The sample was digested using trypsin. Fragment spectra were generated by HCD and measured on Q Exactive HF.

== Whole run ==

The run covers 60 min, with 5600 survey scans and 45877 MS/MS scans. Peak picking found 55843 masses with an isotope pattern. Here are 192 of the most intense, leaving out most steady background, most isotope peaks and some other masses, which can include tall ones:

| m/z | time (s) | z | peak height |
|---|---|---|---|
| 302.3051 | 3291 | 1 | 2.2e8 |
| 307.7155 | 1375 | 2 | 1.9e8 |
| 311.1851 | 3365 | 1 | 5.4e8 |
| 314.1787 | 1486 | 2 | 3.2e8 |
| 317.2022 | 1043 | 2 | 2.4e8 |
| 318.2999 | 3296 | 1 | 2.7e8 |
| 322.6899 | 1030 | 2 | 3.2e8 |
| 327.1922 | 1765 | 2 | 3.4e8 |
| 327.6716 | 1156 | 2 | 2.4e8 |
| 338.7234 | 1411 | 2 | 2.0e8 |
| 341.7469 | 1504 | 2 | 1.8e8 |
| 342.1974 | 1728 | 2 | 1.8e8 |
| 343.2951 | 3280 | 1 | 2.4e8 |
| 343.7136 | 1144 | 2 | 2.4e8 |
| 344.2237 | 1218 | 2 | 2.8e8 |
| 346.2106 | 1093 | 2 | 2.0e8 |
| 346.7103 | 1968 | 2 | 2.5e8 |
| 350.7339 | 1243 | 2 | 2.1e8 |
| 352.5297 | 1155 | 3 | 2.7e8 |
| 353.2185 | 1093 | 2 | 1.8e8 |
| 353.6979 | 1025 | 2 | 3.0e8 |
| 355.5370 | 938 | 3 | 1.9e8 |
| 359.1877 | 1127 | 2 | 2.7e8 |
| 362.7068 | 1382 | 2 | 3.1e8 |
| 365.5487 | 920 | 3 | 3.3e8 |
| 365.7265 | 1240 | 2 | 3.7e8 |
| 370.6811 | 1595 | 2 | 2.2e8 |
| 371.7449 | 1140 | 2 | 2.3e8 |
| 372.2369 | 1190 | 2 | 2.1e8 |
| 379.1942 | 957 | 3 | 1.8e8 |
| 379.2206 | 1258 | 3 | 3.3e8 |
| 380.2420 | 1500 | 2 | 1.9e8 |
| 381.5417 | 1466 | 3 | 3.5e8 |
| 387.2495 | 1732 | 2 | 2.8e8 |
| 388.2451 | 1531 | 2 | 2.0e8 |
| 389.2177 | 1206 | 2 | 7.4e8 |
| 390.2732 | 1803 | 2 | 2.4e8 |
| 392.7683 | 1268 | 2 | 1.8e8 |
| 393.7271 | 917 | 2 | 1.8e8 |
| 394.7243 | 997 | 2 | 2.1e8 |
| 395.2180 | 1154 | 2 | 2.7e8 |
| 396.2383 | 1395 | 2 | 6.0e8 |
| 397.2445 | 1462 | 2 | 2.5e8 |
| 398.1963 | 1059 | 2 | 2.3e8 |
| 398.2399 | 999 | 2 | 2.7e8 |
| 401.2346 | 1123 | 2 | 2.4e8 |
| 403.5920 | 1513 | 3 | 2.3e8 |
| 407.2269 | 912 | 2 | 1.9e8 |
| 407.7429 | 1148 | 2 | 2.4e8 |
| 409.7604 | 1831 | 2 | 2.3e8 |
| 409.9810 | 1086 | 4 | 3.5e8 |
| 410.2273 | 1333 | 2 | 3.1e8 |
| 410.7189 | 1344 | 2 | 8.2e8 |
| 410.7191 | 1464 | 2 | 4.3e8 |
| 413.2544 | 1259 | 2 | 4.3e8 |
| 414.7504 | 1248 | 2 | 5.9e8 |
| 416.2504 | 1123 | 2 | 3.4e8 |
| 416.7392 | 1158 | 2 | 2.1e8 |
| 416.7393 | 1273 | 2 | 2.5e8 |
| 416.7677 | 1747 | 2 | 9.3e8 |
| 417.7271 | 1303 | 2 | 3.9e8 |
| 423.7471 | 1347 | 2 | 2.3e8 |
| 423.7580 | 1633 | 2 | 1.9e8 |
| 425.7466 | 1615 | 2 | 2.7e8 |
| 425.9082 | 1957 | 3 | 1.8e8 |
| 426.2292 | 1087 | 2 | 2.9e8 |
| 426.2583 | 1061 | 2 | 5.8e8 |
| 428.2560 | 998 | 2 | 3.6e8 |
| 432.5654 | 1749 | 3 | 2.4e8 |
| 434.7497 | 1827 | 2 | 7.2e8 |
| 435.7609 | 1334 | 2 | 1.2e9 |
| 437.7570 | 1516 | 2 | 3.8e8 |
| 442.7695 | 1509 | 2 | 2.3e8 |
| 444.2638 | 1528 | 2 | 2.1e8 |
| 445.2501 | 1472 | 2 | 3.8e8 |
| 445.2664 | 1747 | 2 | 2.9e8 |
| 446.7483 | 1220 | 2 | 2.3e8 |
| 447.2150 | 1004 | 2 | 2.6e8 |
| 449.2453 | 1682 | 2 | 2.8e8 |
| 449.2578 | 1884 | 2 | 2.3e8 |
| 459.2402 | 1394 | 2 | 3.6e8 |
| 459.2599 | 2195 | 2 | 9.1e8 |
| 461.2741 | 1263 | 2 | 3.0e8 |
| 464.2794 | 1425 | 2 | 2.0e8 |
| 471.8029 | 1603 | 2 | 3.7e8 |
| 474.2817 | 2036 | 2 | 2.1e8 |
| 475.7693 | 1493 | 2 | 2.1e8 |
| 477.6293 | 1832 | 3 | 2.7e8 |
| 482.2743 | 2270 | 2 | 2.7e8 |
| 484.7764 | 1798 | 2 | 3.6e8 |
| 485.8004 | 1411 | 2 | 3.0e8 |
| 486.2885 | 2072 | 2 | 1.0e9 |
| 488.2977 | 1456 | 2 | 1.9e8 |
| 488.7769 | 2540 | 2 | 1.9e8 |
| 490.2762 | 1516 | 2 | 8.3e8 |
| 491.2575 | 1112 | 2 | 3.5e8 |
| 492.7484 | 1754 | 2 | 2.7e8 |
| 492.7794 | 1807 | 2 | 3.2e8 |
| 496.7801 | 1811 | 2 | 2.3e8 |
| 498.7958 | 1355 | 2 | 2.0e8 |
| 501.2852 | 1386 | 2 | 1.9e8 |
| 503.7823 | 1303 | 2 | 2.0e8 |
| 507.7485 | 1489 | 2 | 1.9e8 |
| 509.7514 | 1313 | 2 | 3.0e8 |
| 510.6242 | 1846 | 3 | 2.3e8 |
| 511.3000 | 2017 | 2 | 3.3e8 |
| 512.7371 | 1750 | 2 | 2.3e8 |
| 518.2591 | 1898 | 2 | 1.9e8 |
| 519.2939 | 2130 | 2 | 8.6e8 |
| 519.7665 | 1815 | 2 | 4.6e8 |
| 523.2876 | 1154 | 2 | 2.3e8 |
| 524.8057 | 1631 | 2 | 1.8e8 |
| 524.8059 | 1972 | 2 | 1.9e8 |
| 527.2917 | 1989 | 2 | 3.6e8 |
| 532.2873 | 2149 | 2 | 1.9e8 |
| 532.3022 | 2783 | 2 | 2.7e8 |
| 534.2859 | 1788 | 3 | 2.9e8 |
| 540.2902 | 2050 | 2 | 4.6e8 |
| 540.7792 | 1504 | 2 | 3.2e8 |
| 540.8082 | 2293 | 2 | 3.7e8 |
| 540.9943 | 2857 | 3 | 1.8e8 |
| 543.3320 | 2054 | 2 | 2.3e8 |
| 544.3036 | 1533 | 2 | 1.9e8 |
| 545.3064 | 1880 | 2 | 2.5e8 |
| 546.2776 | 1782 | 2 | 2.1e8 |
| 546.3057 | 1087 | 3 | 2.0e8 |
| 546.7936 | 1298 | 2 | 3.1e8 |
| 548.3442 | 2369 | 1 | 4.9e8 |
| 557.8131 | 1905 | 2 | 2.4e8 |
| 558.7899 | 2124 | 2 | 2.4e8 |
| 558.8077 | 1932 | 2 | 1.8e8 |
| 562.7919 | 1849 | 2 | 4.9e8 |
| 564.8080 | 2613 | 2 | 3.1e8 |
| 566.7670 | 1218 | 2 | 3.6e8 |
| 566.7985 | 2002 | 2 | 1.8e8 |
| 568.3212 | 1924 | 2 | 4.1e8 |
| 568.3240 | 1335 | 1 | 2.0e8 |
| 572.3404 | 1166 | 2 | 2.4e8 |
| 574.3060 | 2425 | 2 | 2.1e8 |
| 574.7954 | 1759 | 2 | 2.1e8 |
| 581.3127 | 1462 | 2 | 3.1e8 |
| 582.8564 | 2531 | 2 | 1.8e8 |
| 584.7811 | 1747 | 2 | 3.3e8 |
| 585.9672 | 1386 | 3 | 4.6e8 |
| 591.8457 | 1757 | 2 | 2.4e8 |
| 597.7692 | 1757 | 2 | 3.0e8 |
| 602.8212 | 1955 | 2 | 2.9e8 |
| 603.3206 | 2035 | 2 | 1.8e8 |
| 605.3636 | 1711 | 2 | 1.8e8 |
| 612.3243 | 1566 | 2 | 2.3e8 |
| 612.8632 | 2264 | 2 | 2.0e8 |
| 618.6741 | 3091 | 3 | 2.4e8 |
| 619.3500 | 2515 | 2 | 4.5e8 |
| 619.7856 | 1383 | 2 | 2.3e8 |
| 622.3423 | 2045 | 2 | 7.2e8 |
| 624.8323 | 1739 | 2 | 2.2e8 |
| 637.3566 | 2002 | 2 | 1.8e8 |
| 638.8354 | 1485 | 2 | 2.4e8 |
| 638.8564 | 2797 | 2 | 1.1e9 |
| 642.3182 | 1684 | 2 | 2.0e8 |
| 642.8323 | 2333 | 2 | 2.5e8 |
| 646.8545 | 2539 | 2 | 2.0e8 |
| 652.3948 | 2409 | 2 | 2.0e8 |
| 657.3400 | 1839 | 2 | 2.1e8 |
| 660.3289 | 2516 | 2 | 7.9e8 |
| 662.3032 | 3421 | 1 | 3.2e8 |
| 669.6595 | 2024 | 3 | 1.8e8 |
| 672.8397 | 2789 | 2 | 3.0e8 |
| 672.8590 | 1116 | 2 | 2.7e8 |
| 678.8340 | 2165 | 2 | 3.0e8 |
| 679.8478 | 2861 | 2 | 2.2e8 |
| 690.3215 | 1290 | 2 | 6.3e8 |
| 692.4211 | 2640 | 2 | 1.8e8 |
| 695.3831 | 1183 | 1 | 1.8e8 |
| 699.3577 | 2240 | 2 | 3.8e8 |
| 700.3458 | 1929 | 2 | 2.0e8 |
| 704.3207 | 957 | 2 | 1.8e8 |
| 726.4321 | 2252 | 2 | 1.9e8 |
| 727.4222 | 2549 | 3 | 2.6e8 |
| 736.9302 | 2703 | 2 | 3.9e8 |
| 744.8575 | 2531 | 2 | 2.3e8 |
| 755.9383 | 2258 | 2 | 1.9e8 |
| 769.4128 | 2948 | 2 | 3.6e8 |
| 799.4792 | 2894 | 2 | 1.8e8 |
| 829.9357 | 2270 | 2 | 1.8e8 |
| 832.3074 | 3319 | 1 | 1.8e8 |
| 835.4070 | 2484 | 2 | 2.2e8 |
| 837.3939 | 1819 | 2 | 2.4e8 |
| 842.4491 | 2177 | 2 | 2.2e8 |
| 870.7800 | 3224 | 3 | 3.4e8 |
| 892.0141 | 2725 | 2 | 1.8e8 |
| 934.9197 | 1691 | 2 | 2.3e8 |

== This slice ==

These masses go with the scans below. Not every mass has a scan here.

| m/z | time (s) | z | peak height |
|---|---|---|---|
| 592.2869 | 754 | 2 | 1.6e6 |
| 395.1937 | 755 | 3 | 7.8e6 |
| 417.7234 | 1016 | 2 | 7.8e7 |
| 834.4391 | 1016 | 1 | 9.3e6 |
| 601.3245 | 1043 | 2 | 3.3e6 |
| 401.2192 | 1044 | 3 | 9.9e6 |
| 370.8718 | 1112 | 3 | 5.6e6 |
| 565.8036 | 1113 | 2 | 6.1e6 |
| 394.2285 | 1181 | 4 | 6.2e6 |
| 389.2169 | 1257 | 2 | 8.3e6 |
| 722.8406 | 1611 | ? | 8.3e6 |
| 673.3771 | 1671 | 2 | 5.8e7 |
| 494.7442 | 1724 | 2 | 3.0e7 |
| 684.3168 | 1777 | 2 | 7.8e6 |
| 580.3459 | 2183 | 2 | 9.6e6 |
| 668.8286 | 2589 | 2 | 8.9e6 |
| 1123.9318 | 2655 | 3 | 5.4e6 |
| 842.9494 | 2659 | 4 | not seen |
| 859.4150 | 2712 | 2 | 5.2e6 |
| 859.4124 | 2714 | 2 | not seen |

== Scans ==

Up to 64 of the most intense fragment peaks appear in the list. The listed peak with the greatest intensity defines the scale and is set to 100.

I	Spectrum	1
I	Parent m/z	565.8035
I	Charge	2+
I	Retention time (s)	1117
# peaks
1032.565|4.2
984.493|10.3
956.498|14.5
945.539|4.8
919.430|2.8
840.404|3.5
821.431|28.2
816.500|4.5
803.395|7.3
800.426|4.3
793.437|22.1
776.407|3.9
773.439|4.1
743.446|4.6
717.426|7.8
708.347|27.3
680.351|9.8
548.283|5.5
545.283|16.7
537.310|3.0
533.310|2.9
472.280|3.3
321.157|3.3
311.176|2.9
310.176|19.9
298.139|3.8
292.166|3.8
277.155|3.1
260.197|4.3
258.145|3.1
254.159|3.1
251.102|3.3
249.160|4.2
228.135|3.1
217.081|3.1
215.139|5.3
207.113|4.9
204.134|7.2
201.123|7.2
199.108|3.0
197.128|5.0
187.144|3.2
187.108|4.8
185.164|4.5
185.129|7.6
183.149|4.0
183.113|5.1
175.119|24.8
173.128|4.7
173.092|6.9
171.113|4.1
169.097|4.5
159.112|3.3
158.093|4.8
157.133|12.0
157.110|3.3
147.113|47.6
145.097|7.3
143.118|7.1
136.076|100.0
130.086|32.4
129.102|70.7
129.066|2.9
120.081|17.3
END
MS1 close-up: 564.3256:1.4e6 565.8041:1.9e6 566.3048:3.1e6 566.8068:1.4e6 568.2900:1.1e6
Marked peaks: 147.113 -> y1, 310.176 -> y2, 254.159 -> b2, 545.283 -> b4, 708.347 -> b5, 821.431 -> b6, 984.493 -> b7, 129.102 -> y1-H2O, 130.086 -> y1-NH3, 292.166 -> y2-H2O, 680.351 -> a5, 793.437 -> a6, 956.498 -> a7, 249.160 -> internal YL-CO, 277.155 -> internal YL, 136.076 -> immonium Y
Possible peptides:
1. RPYQYLYK, probability 0.80

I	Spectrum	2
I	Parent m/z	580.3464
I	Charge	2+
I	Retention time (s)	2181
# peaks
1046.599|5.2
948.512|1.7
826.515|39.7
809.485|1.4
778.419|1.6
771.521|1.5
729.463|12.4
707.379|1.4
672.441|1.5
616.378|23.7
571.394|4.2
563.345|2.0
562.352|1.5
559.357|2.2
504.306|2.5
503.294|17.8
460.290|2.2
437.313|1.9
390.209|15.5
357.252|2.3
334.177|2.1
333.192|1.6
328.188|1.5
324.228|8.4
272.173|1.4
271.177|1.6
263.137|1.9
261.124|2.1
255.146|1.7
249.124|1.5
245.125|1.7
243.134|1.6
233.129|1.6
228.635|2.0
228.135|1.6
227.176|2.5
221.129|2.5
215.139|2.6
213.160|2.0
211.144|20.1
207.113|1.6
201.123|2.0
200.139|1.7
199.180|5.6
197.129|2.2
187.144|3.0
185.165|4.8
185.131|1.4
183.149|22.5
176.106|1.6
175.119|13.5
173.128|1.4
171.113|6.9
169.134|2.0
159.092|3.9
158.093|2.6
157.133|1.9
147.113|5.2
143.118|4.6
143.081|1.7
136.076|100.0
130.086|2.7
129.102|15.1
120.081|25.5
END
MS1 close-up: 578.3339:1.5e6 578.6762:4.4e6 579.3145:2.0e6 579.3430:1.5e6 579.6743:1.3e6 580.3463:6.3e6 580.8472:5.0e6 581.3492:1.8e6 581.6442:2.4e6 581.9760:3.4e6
Marked peaks: 175.119 -> y1, 333.192 -> y3, 390.209 -> y4, 503.294 -> y5, 616.378 -> y6, 729.463 -> y7, 826.515 -> y8, 1046.599 -> y10, 171.113 -> b2, 334.177 -> b3, 158.093 -> y1-NH3, 245.125 -> y2-NH3, 809.485 -> b8-H2O, 143.118 -> a2, 183.149 -> internal PL-CO, 199.180 -> internal LL-CO, 211.144 -> internal PL, 227.176 -> internal LL, 233.129 -> internal YP-CO, 261.124 -> internal YP, 324.228 -> internal PLL, 437.313 -> internal PLLL, 136.076 -> immonium Y
Possible peptides:
1. LGYPLLLGASR, probability 0.99

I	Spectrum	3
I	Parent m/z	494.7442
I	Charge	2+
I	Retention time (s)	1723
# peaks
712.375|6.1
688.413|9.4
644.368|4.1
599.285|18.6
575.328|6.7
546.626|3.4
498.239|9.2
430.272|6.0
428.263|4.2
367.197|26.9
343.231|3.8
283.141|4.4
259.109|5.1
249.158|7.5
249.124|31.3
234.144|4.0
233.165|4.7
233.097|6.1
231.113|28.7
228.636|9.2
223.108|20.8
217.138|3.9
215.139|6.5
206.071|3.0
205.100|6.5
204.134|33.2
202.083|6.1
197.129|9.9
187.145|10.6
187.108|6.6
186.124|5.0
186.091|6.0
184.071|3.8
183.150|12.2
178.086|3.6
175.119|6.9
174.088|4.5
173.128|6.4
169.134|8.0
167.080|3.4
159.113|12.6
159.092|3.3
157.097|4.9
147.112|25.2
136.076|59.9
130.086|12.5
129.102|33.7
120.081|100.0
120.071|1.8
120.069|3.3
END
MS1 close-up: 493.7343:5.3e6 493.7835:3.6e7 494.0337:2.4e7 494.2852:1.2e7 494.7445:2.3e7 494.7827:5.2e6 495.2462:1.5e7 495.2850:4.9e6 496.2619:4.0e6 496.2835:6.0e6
Marked peaks: 147.112 -> y1, 204.134 -> y2, 367.197 -> y3, 498.239 -> y4, 599.285 -> y5, 712.375 -> y6, 129.102 -> y1-H2O, 130.086 -> y1-NH3, 186.124 -> y2-H2O, 187.108 -> y2-NH3, 259.109 -> b2-H2O, 249.124 -> a2, 187.145 -> internal LT-CO, 197.129 -> internal LT-H2O, 205.100 -> internal TM-CO, 215.139 -> internal LT, 233.097 -> internal TM, 120.081 -> immonium F, 136.076 -> immonium Y
Possible peptides:
1. EFLTMYGK, probability 0.99

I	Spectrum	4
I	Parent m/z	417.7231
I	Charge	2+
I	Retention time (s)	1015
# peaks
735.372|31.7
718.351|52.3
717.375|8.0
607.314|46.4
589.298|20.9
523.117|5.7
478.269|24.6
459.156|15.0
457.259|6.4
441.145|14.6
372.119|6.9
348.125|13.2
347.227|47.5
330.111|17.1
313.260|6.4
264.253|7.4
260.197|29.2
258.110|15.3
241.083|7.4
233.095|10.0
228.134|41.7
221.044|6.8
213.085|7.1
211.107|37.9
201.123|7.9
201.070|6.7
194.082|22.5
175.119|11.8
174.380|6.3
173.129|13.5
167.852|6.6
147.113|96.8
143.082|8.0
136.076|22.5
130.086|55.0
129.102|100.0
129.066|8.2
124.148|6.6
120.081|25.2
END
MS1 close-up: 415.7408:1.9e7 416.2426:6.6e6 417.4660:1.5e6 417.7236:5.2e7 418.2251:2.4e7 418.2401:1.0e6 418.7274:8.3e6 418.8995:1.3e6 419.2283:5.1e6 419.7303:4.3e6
Marked peaks: 147.113 -> y1, 260.197 -> y2, 347.227 -> y3, 478.269 -> y4, 607.314 -> y5, 735.372 -> y6, 228.134 -> b2, 129.102 -> y1-H2O, 130.086 -> y1-NH3, 589.298 -> y5-H2O, 718.351 -> y6-NH3, 211.107 -> b2-NH3, 173.129 -> internal SL-CO, 201.123 -> internal SL, 258.110 -> internal QE, 330.111 -> internal EMS-H2O, 348.125 -> internal EMS
Possible peptides:
1. VQEMSLK, probability 0.99

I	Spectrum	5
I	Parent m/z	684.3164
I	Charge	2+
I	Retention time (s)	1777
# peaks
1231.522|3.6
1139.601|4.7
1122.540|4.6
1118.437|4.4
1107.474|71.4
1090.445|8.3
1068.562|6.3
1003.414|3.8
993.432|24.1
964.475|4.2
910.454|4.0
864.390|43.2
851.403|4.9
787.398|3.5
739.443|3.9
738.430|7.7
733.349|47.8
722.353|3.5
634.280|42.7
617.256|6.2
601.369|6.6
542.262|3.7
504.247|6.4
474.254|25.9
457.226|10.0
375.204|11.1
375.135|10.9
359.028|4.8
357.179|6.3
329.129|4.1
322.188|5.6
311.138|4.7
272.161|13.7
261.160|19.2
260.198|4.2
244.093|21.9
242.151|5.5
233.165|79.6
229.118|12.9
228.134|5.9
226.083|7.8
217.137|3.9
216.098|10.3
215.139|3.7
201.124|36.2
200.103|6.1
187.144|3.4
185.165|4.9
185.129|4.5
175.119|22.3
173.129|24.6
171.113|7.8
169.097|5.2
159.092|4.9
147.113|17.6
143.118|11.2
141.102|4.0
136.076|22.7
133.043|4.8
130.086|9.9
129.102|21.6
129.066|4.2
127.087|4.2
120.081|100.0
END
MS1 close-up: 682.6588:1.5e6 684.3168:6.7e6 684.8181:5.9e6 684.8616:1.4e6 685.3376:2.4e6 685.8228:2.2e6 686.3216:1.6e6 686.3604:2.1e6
Marked peaks: 175.119 -> y1, 474.254 -> y4, 634.280 -> y5, 733.349 -> y6, 864.390 -> y7, 993.432 -> y8, 1107.474 -> y9, 261.160 -> b2, 375.204 -> b3, 504.247 -> b4, 457.226 -> y4-NH3, 617.256 -> y5-NH3, 1090.445 -> y9-NH3, 233.165 -> a2, 141.102 -> internal PA-CO, 169.097 -> internal PA, 216.098 -> internal NE-CO, 226.083 -> internal NE-H2O, 228.134 -> internal IN, 244.093 -> internal NE, 329.129 -> internal C(+57.02)PA, 357.179 -> internal INE, 375.135 -> internal NEM, 120.081 -> immonium F, 133.043 -> immonium C(cam)
Possible peptides:
1. FINEMVC(+57.02)PAMR, probability 0.99

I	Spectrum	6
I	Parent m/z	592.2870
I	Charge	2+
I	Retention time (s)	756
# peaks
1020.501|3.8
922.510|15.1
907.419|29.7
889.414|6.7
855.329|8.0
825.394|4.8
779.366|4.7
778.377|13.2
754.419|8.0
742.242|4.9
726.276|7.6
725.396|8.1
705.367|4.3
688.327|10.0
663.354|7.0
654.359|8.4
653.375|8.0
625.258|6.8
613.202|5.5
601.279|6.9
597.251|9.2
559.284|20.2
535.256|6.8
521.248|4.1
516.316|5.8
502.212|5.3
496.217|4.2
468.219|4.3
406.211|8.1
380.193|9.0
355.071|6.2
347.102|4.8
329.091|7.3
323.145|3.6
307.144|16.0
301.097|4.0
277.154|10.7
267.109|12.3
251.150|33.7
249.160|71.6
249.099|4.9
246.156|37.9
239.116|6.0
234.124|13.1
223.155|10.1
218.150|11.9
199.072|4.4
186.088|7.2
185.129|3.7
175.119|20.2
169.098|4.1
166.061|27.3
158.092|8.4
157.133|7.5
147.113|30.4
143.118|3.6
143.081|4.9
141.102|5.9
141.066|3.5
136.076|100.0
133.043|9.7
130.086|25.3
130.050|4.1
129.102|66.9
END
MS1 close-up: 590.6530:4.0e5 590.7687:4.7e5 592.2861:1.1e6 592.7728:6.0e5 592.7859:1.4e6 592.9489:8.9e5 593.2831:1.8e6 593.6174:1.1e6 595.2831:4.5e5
Marked peaks: 147.113 -> y1, 307.144 -> y2, 406.211 -> y3, 535.256 -> y4, 663.354 -> y5, 907.419 -> y7, 1020.501 -> y8, 277.154 -> b2, 129.102 -> y1-H2O, 130.086 -> y1-NH3, 889.414 -> y7-H2O, 249.160 -> a2, 502.212 -> internal EDKE, 133.043 -> immonium C(cam), 136.076 -> immonium Y
Possible peptides:
1. YIEDKEVC(+57.02)K, probability 0.99
Likely co-fragmented peptide: IHEGC(+57.02)EEPATHNALAK, 3+, precursor 592.95. Ions: 218.150 -> y2, 251.150 -> b2, 380.193 -> b3, 516.316 -> y5, 653.375 -> y6, 754.419 -> y7, 855.329 -> b7, 922.510 -> y9

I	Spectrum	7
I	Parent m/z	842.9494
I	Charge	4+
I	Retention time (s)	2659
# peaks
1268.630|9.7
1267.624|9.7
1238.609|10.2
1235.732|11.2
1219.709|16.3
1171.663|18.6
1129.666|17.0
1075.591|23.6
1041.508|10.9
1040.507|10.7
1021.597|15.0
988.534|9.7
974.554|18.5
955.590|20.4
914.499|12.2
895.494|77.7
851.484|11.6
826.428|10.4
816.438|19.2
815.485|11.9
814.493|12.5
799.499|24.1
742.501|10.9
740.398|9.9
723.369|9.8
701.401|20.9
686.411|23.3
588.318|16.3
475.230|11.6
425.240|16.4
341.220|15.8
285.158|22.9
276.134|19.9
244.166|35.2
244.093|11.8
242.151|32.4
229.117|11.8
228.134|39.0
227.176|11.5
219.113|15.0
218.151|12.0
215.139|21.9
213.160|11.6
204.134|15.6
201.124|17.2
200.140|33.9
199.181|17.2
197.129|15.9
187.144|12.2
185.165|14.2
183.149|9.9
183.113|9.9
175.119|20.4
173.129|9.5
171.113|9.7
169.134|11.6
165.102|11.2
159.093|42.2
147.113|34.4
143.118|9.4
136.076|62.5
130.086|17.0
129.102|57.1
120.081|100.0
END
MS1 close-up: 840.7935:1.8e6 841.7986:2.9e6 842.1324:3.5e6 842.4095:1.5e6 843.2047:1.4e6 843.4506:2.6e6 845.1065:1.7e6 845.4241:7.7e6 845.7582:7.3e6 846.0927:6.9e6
Marked peaks: 147.113 -> y1, 244.166 -> y2, 686.411 -> y6, 799.499 -> y7, 955.590 -> y9, 1171.663 -> y11, 276.134 -> b2, 475.230 -> b4, 588.318 -> b5, 701.401 -> b6, 814.493 -> b7, 129.102 -> y1-H2O, 130.086 -> y1-NH3, 1041.508 -> b19-NH3^2, 120.081 -> immonium F
Possible peptides:
1. FQQALILPEDVEKDNISASVSEGVLTIDLPK, probability 0.90

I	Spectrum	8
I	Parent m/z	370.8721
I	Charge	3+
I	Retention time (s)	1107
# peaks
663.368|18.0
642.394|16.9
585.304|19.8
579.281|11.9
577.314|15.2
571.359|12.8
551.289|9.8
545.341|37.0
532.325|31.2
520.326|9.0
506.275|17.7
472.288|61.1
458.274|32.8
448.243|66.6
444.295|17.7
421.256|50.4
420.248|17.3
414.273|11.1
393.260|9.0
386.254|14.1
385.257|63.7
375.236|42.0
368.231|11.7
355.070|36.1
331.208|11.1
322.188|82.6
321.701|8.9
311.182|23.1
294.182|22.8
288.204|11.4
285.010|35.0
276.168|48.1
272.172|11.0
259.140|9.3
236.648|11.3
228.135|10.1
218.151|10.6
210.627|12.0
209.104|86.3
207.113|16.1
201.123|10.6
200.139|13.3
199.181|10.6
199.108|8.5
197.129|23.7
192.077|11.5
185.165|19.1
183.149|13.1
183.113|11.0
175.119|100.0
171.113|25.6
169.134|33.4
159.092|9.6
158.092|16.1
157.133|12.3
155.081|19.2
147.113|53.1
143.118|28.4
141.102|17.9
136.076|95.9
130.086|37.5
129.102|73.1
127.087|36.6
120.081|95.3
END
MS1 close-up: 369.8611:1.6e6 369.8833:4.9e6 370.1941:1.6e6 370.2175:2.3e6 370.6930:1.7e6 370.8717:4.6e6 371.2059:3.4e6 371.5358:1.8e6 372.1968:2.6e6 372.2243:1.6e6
Marked peaks: 175.119 -> y1, 288.204 -> y2, 385.257 -> y3, 532.325 -> y4, 663.368 -> y5, 311.182 -> b3, 448.243 -> b4, 579.281 -> b5, 158.092 -> y1-NH3, 368.231 -> y3-NH3, 420.248 -> a4, 551.289 -> a5, 120.081 -> immonium F
Possible peptides:
1. RPGHMFPLR, probability 0.99
Likely co-fragmented peptide: AHIVVDPVTR, 3+, precursor 369.55. Ions: 209.104 -> b2, 276.168 -> y2, 322.188 -> b3, 375.236 -> y3, 421.256 -> b4, 472.288 -> y4, 520.326 -> b5

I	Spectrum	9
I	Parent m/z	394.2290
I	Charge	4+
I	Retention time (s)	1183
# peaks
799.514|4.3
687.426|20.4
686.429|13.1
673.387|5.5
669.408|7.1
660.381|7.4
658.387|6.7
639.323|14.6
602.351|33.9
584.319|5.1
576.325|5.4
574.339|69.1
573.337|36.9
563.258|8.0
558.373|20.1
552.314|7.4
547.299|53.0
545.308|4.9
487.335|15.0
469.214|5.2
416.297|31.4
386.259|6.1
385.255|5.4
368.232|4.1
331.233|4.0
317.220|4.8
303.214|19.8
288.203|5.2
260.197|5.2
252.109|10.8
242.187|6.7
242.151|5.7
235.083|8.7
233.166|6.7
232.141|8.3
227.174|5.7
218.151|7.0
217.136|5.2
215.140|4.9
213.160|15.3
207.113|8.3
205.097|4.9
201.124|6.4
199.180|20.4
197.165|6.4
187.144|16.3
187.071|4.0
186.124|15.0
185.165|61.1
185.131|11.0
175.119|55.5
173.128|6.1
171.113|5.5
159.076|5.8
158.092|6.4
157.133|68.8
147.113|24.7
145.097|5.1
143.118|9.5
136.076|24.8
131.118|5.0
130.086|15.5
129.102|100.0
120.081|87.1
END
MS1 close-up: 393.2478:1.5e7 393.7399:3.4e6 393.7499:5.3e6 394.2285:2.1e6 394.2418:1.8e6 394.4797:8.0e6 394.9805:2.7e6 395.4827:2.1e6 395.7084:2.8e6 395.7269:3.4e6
Marked peaks: 175.119 -> y1, 303.214 -> y2, 416.297 -> y3, 487.335 -> y4, 558.373 -> y5, 686.429 -> y6, 799.514 -> y7, 252.109 -> b2, 158.092 -> y1-NH3, 669.408 -> y6-NH3, 235.083 -> b2-NH3
Possible peptides:
1. NHTATHLLQAALKR, probability 0.99

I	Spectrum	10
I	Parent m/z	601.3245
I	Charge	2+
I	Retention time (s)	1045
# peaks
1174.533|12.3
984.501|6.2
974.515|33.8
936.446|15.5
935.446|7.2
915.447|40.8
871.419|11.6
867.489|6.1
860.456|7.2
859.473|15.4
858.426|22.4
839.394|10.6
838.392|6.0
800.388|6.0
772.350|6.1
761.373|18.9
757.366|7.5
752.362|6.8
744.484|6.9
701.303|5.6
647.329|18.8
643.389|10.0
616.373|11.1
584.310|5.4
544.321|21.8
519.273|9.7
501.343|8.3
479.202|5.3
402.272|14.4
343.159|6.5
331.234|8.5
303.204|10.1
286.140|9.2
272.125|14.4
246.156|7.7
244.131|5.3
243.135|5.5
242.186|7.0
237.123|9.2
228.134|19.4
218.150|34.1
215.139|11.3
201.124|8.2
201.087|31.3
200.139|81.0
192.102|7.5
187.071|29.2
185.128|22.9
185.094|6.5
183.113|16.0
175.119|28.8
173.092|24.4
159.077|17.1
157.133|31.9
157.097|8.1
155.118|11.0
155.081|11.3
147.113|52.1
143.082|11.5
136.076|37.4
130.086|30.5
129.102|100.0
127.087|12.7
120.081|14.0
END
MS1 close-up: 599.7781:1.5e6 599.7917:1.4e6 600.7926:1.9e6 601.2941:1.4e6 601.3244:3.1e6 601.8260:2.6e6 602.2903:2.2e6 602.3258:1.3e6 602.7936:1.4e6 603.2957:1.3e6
Marked peaks: 147.113 -> y1, 218.150 -> y2, 331.234 -> y3, 402.272 -> y4, 501.343 -> y5, 616.373 -> y6, 974.515 -> y9, 228.134 -> b2, 343.159 -> b3, 701.303 -> b6, 800.388 -> b7, 871.419 -> b8, 984.501 -> b9, 129.102 -> y1-H2O, 130.086 -> y1-NH3, 201.124 -> y2-NH3, 519.273 -> b10-H2O^2, 200.139 -> a2, 286.140 -> internal DVA
Possible peptides:
1. NLDDKDVALAK, probability 0.99

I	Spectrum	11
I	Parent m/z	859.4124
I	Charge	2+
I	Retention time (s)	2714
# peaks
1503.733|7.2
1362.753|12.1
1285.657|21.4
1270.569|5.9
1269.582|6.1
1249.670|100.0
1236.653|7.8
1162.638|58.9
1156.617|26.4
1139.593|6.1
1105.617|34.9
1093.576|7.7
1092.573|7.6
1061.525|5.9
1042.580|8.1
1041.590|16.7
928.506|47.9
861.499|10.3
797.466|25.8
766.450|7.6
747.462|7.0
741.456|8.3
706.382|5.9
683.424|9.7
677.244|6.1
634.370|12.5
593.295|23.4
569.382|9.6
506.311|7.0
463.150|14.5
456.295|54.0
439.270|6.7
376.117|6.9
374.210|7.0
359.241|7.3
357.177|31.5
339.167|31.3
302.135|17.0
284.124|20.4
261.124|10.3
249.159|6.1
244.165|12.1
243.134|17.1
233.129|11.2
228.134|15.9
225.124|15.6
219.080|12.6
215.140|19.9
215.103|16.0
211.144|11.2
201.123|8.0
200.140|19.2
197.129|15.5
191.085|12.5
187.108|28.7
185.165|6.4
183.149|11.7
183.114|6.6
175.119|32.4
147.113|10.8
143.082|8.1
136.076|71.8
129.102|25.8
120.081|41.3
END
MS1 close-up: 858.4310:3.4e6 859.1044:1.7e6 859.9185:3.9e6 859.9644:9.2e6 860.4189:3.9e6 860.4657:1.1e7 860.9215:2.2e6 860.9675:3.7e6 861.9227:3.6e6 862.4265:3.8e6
Marked peaks: 175.119 -> y1, 359.241 -> y3, 456.295 -> y4, 569.382 -> y5, 683.424 -> y6, 797.466 -> y7, 928.506 -> y8, 1041.590 -> y9, 1156.617 -> y10, 1285.657 -> y11, 1503.733 -> y13, 215.103 -> b2, 302.135 -> b3, 677.244 -> b6, 439.270 -> y4-NH3, 1139.593 -> y10-NH3, 284.124 -> b3-H2O, 187.108 -> a2, 376.117 -> internal MED, 463.150 -> internal SMED
Possible peptides:
1. DVSMEDIMNNLPALR, probability 0.99
Likely co-fragmented peptide: ELNISGPFNIQFLAR, 2+, precursor 859.96. Ions: 243.134 -> b2, 357.177 -> b3, 506.311 -> y4, 634.370 -> y5, 861.499 -> y7, 1105.617 -> y9, 1162.638 -> y10, 1249.670 -> y11, 1362.753 -> y12

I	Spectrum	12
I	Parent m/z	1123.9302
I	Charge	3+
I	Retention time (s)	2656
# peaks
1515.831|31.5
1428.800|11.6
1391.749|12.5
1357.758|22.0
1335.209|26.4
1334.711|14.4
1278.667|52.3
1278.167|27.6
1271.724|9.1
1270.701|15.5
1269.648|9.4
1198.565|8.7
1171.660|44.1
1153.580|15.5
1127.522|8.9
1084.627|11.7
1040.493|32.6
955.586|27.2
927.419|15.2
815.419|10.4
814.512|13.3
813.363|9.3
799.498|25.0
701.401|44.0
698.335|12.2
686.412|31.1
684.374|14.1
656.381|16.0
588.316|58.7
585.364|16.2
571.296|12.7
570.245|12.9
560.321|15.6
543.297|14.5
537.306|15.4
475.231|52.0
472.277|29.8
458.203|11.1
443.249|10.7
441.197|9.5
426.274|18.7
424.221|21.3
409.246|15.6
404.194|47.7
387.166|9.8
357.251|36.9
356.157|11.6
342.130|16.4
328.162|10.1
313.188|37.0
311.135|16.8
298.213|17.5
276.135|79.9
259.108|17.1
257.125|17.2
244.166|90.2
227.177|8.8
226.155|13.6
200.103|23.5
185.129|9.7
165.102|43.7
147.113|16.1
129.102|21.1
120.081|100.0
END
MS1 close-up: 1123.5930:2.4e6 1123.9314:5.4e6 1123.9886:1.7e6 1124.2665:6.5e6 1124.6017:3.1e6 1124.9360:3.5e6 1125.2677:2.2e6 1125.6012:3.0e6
Compared with scan 7, this peptide measures about 1.00 Da heavier. Shared peaks include that scan's b5, b6, y1, y2, y6, y7, y9 and y11.
Marked peaks: 147.113 -> y1, 244.166 -> y2, 357.251 -> y3, 472.277 -> y4, 585.364 -> y5, 686.412 -> y6, 799.498 -> y7, 955.586 -> y9, 1084.627 -> y10, 1171.660 -> y11, 1357.758 -> y13, 1428.800 -> y14, 1515.831 -> y15, 1278.667 -> y24^2, 1335.209 -> y25^2, 1391.749 -> y26^2, 276.135 -> b2, 404.194 -> b3, 475.231 -> b4, 588.316 -> b5, 701.401 -> b6, 129.102 -> y1-H2O, 226.155 -> y2-H2O, 1269.648 -> y24-H2O^2, 259.108 -> b2-NH3, 387.166 -> b3-NH3, 458.203 -> b4-NH3, 684.374 -> b6-NH3, 560.321 -> a5, 185.129 -> internal AL, 200.103 -> internal QA, 227.177 -> internal LI, 257.125 -> internal QQ, 298.213 -> internal ALI, 313.188 -> internal QAL, 328.162 -> internal QQA, 342.130 -> internal PED, 426.274 -> internal QALI, 441.197 -> internal PEDV, 443.249 -> internal LTID, 570.245 -> internal PEDVE, 698.335 -> internal PEDVEK, 120.081 -> immonium F
Possible peptides:
1. FQQALILPEDVEKDN(+0.98)ISASVSEGVLTIDLPK, probability 0.55
2. FQQALILPEDVEKDNISASVSEGVLTIDLPK with an M+1 precursor, probability 0.40

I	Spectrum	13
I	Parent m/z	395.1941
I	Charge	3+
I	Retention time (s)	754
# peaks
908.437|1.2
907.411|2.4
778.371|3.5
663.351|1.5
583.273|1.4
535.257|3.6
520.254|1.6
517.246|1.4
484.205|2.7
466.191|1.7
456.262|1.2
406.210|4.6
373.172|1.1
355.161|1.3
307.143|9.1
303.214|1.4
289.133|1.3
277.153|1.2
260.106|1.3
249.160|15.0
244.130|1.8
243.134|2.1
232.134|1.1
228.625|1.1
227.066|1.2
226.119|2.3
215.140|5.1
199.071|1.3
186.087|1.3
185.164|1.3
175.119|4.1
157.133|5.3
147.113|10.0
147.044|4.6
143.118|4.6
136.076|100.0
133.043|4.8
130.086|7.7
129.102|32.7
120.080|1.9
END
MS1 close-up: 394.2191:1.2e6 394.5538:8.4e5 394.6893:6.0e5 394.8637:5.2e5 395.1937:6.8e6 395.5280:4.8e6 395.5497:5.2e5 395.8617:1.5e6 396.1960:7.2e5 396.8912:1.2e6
The same neutral mass as scan 6, at another charge and at about the same time. The peaks in common include that scan's b2, y1, y2, y3, y4, y5 and y7.
Marked peaks: 147.113 -> y1, 307.143 -> y2, 406.210 -> y3, 535.257 -> y4, 663.351 -> y5, 907.411 -> y7, 277.153 -> b2, 778.371 -> b6, 129.102 -> y1-H2O, 130.086 -> y1-NH3, 289.133 -> y2-H2O, 517.246 -> y4-H2O, 249.160 -> a2, 215.140 -> internal IE-CO, 243.134 -> internal IE, 244.130 -> internal DK, 260.106 -> internal VC(+57.02), 355.161 -> internal EDK-H2O, 373.172 -> internal EDK, 133.043 -> immonium C(cam), 136.076 -> immonium Y
Possible peptides:
1. YIEDKEVC(+57.02)K, probability 0.99

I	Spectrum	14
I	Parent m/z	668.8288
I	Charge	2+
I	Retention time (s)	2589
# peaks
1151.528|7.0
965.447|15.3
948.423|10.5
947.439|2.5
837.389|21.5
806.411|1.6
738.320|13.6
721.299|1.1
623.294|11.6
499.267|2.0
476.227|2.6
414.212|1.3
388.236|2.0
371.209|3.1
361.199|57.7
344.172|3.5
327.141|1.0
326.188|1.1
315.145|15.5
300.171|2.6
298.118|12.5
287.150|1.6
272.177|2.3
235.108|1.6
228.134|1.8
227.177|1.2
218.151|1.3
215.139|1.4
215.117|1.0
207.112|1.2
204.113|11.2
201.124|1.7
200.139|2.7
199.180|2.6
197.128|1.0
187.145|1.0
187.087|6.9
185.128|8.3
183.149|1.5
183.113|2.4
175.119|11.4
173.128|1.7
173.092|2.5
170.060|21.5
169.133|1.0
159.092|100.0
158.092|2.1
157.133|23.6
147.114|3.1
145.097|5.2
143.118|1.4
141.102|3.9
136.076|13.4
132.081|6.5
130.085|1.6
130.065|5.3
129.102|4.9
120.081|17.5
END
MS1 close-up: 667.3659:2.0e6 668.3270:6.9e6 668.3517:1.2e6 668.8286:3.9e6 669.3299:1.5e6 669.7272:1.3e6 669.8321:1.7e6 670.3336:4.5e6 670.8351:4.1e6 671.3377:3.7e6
Marked peaks: 175.119 -> y1, 361.199 -> y2, 476.227 -> y3, 623.294 -> y4, 738.320 -> y5, 837.389 -> y6, 965.447 -> y7, 1151.528 -> y8, 185.128 -> b2, 371.209 -> b3, 499.267 -> b4, 158.092 -> y1-NH3, 344.172 -> y2-NH3, 721.299 -> y5-NH3, 947.439 -> y7-H2O, 948.423 -> y7-NH3, 157.133 -> a2, 200.139 -> internal QV-CO, 228.134 -> internal QV, 272.177 -> internal LW-CO, 287.150 -> internal WQ-CO, 300.171 -> internal LW, 315.145 -> internal WQ, 414.212 -> internal WQV, 120.081 -> immonium F, 159.092 -> immonium W
Possible peptides:
1. ALWQVDFDWR with an M+1 precursor, probability 0.99

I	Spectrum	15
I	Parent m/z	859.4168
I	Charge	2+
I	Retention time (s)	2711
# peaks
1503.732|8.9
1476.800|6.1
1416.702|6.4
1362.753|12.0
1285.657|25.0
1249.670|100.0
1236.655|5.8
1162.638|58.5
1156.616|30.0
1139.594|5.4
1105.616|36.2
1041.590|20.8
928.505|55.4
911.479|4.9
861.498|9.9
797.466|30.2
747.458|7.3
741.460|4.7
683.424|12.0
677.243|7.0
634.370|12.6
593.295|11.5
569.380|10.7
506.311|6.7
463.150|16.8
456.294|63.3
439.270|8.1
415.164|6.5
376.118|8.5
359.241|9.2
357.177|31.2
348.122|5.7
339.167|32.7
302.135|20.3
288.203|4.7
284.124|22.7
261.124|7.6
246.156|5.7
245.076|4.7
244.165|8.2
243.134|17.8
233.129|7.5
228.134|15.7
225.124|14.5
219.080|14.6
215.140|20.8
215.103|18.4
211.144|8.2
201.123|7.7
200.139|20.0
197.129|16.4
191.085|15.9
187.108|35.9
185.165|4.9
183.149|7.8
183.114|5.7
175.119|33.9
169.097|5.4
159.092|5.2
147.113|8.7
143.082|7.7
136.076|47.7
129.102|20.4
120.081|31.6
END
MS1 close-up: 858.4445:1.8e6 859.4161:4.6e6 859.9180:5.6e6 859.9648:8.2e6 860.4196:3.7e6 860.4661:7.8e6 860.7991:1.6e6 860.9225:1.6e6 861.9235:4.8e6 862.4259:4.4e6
Same precursor as scan 11 and at about the same time. The peaks in common include scan 11's y5, y6, y7, y8, y9, y10, y11 and y13.
Marked peaks: 175.119 -> y1, 288.203 -> y2, 359.241 -> y3, 456.294 -> y4, 569.380 -> y5, 683.424 -> y6, 797.466 -> y7, 928.505 -> y8, 1041.590 -> y9, 1156.616 -> y10, 1285.657 -> y11, 1416.702 -> y12, 1503.732 -> y13, 215.103 -> b2, 302.135 -> b3, 677.243 -> b6, 439.270 -> y4-NH3, 911.479 -> y8-NH3, 1139.594 -> y10-NH3, 284.124 -> b3-H2O, 415.164 -> b4-H2O, 187.108 -> a2, 348.122 -> internal SME, 376.118 -> internal MED, 463.150 -> internal SMED
Possible peptides:
1. DVSMEDIMNNLPALR, probability 0.99
Likely co-fragmented peptide: ELNISGPFNIQFLAR, 2+, precursor 859.96. Ions: 243.134 -> b2, 246.156 -> y2, 357.177 -> b3, 506.311 -> y4, 634.370 -> y5, 747.458 -> y6, 861.498 -> y7, 1105.616 -> y9, 1162.638 -> y10, 1249.670 -> y11, 1362.753 -> y12, 1476.800 -> y13

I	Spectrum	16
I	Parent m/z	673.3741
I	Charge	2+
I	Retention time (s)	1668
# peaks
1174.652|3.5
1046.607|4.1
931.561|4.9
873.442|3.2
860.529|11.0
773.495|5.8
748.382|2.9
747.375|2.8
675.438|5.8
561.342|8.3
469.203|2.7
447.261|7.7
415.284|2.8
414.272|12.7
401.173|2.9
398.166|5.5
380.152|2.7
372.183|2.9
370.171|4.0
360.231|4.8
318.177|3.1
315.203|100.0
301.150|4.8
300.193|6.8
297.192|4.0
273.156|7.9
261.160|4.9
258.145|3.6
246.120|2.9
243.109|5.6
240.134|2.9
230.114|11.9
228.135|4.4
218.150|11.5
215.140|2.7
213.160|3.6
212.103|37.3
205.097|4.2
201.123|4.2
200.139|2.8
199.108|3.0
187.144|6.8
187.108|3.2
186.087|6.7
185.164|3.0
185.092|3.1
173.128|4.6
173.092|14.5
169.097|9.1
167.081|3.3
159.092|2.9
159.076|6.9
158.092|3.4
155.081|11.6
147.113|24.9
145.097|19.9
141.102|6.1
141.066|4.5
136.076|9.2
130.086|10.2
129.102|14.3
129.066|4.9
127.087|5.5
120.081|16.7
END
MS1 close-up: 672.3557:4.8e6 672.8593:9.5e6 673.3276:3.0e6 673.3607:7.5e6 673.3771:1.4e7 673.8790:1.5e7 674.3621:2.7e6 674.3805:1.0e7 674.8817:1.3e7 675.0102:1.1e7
Marked peaks: 147.113 -> y1, 218.150 -> y2, 315.203 -> y3, 414.272 -> y4, 561.342 -> y5, 773.495 -> y7, 860.529 -> y8, 931.561 -> y9, 173.092 -> b2, 230.114 -> b3, 301.150 -> b4, 129.102 -> y1-H2O, 130.086 -> y1-NH3, 200.139 -> y2-H2O, 201.123 -> y2-NH3, 297.192 -> y3-H2O, 155.081 -> b2-H2O, 212.103 -> b3-H2O, 398.166 -> b5-NH3, 469.203 -> b6-NH3, 145.097 -> a2, 273.156 -> a4, 129.066 -> internal GA, 141.066 -> internal TG-H2O, 141.102 -> internal PA-CO, 158.092 -> internal AN-CO, 159.076 -> internal TG, 169.097 -> internal PA, 185.164 -> internal VI-CO, 186.087 -> internal AN, 187.108 -> internal SV, 213.160 -> internal VI, 240.134 -> internal ASV-H2O, 243.109 -> internal GAN, 258.145 -> internal ASV, 261.160 -> internal IF, 300.193 -> internal SVI, 360.231 -> internal VIF, 447.261 -> internal SVIF, 120.081 -> immonium F
Possible peptides:
1. ATGANASVIFVPAK, probability 0.99

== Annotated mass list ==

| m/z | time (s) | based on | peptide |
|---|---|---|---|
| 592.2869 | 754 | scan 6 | YIEDKEVC(+57.02)K |
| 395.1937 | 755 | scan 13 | YIEDKEVC(+57.02)K |
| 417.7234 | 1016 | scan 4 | VQEMSLK |
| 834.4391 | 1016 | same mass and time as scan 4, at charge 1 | VQEMSLK |
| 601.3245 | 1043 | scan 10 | NLDDKDVALAK |
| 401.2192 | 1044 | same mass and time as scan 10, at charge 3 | NLDDKDVALAK |
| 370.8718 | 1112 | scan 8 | RPGHMFPLR |
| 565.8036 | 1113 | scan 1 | RPYQYLYK (uncertain) |
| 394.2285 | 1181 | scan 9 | NHTATHLLQAALKR |
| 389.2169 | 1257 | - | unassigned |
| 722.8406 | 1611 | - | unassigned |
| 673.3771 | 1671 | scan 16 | ATGANASVIFVPAK |
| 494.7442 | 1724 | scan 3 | EFLTMYGK |
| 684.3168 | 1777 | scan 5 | FINEMVC(+57.02)PAMR |
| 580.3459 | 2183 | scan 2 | LGYPLLLGASR |
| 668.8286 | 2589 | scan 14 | ALWQVDFDWR with an M+1 precursor |
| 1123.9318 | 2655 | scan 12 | FQQALILPEDVEKDN(+0.98)ISASVSEGVLTIDLPK (uncertain) |
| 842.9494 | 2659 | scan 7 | FQQALILPEDVEKDNISASVSEGVLTIDLPK |
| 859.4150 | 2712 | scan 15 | DVSMEDIMNNLPALR |
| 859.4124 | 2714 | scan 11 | DVSMEDIMNNLPALR |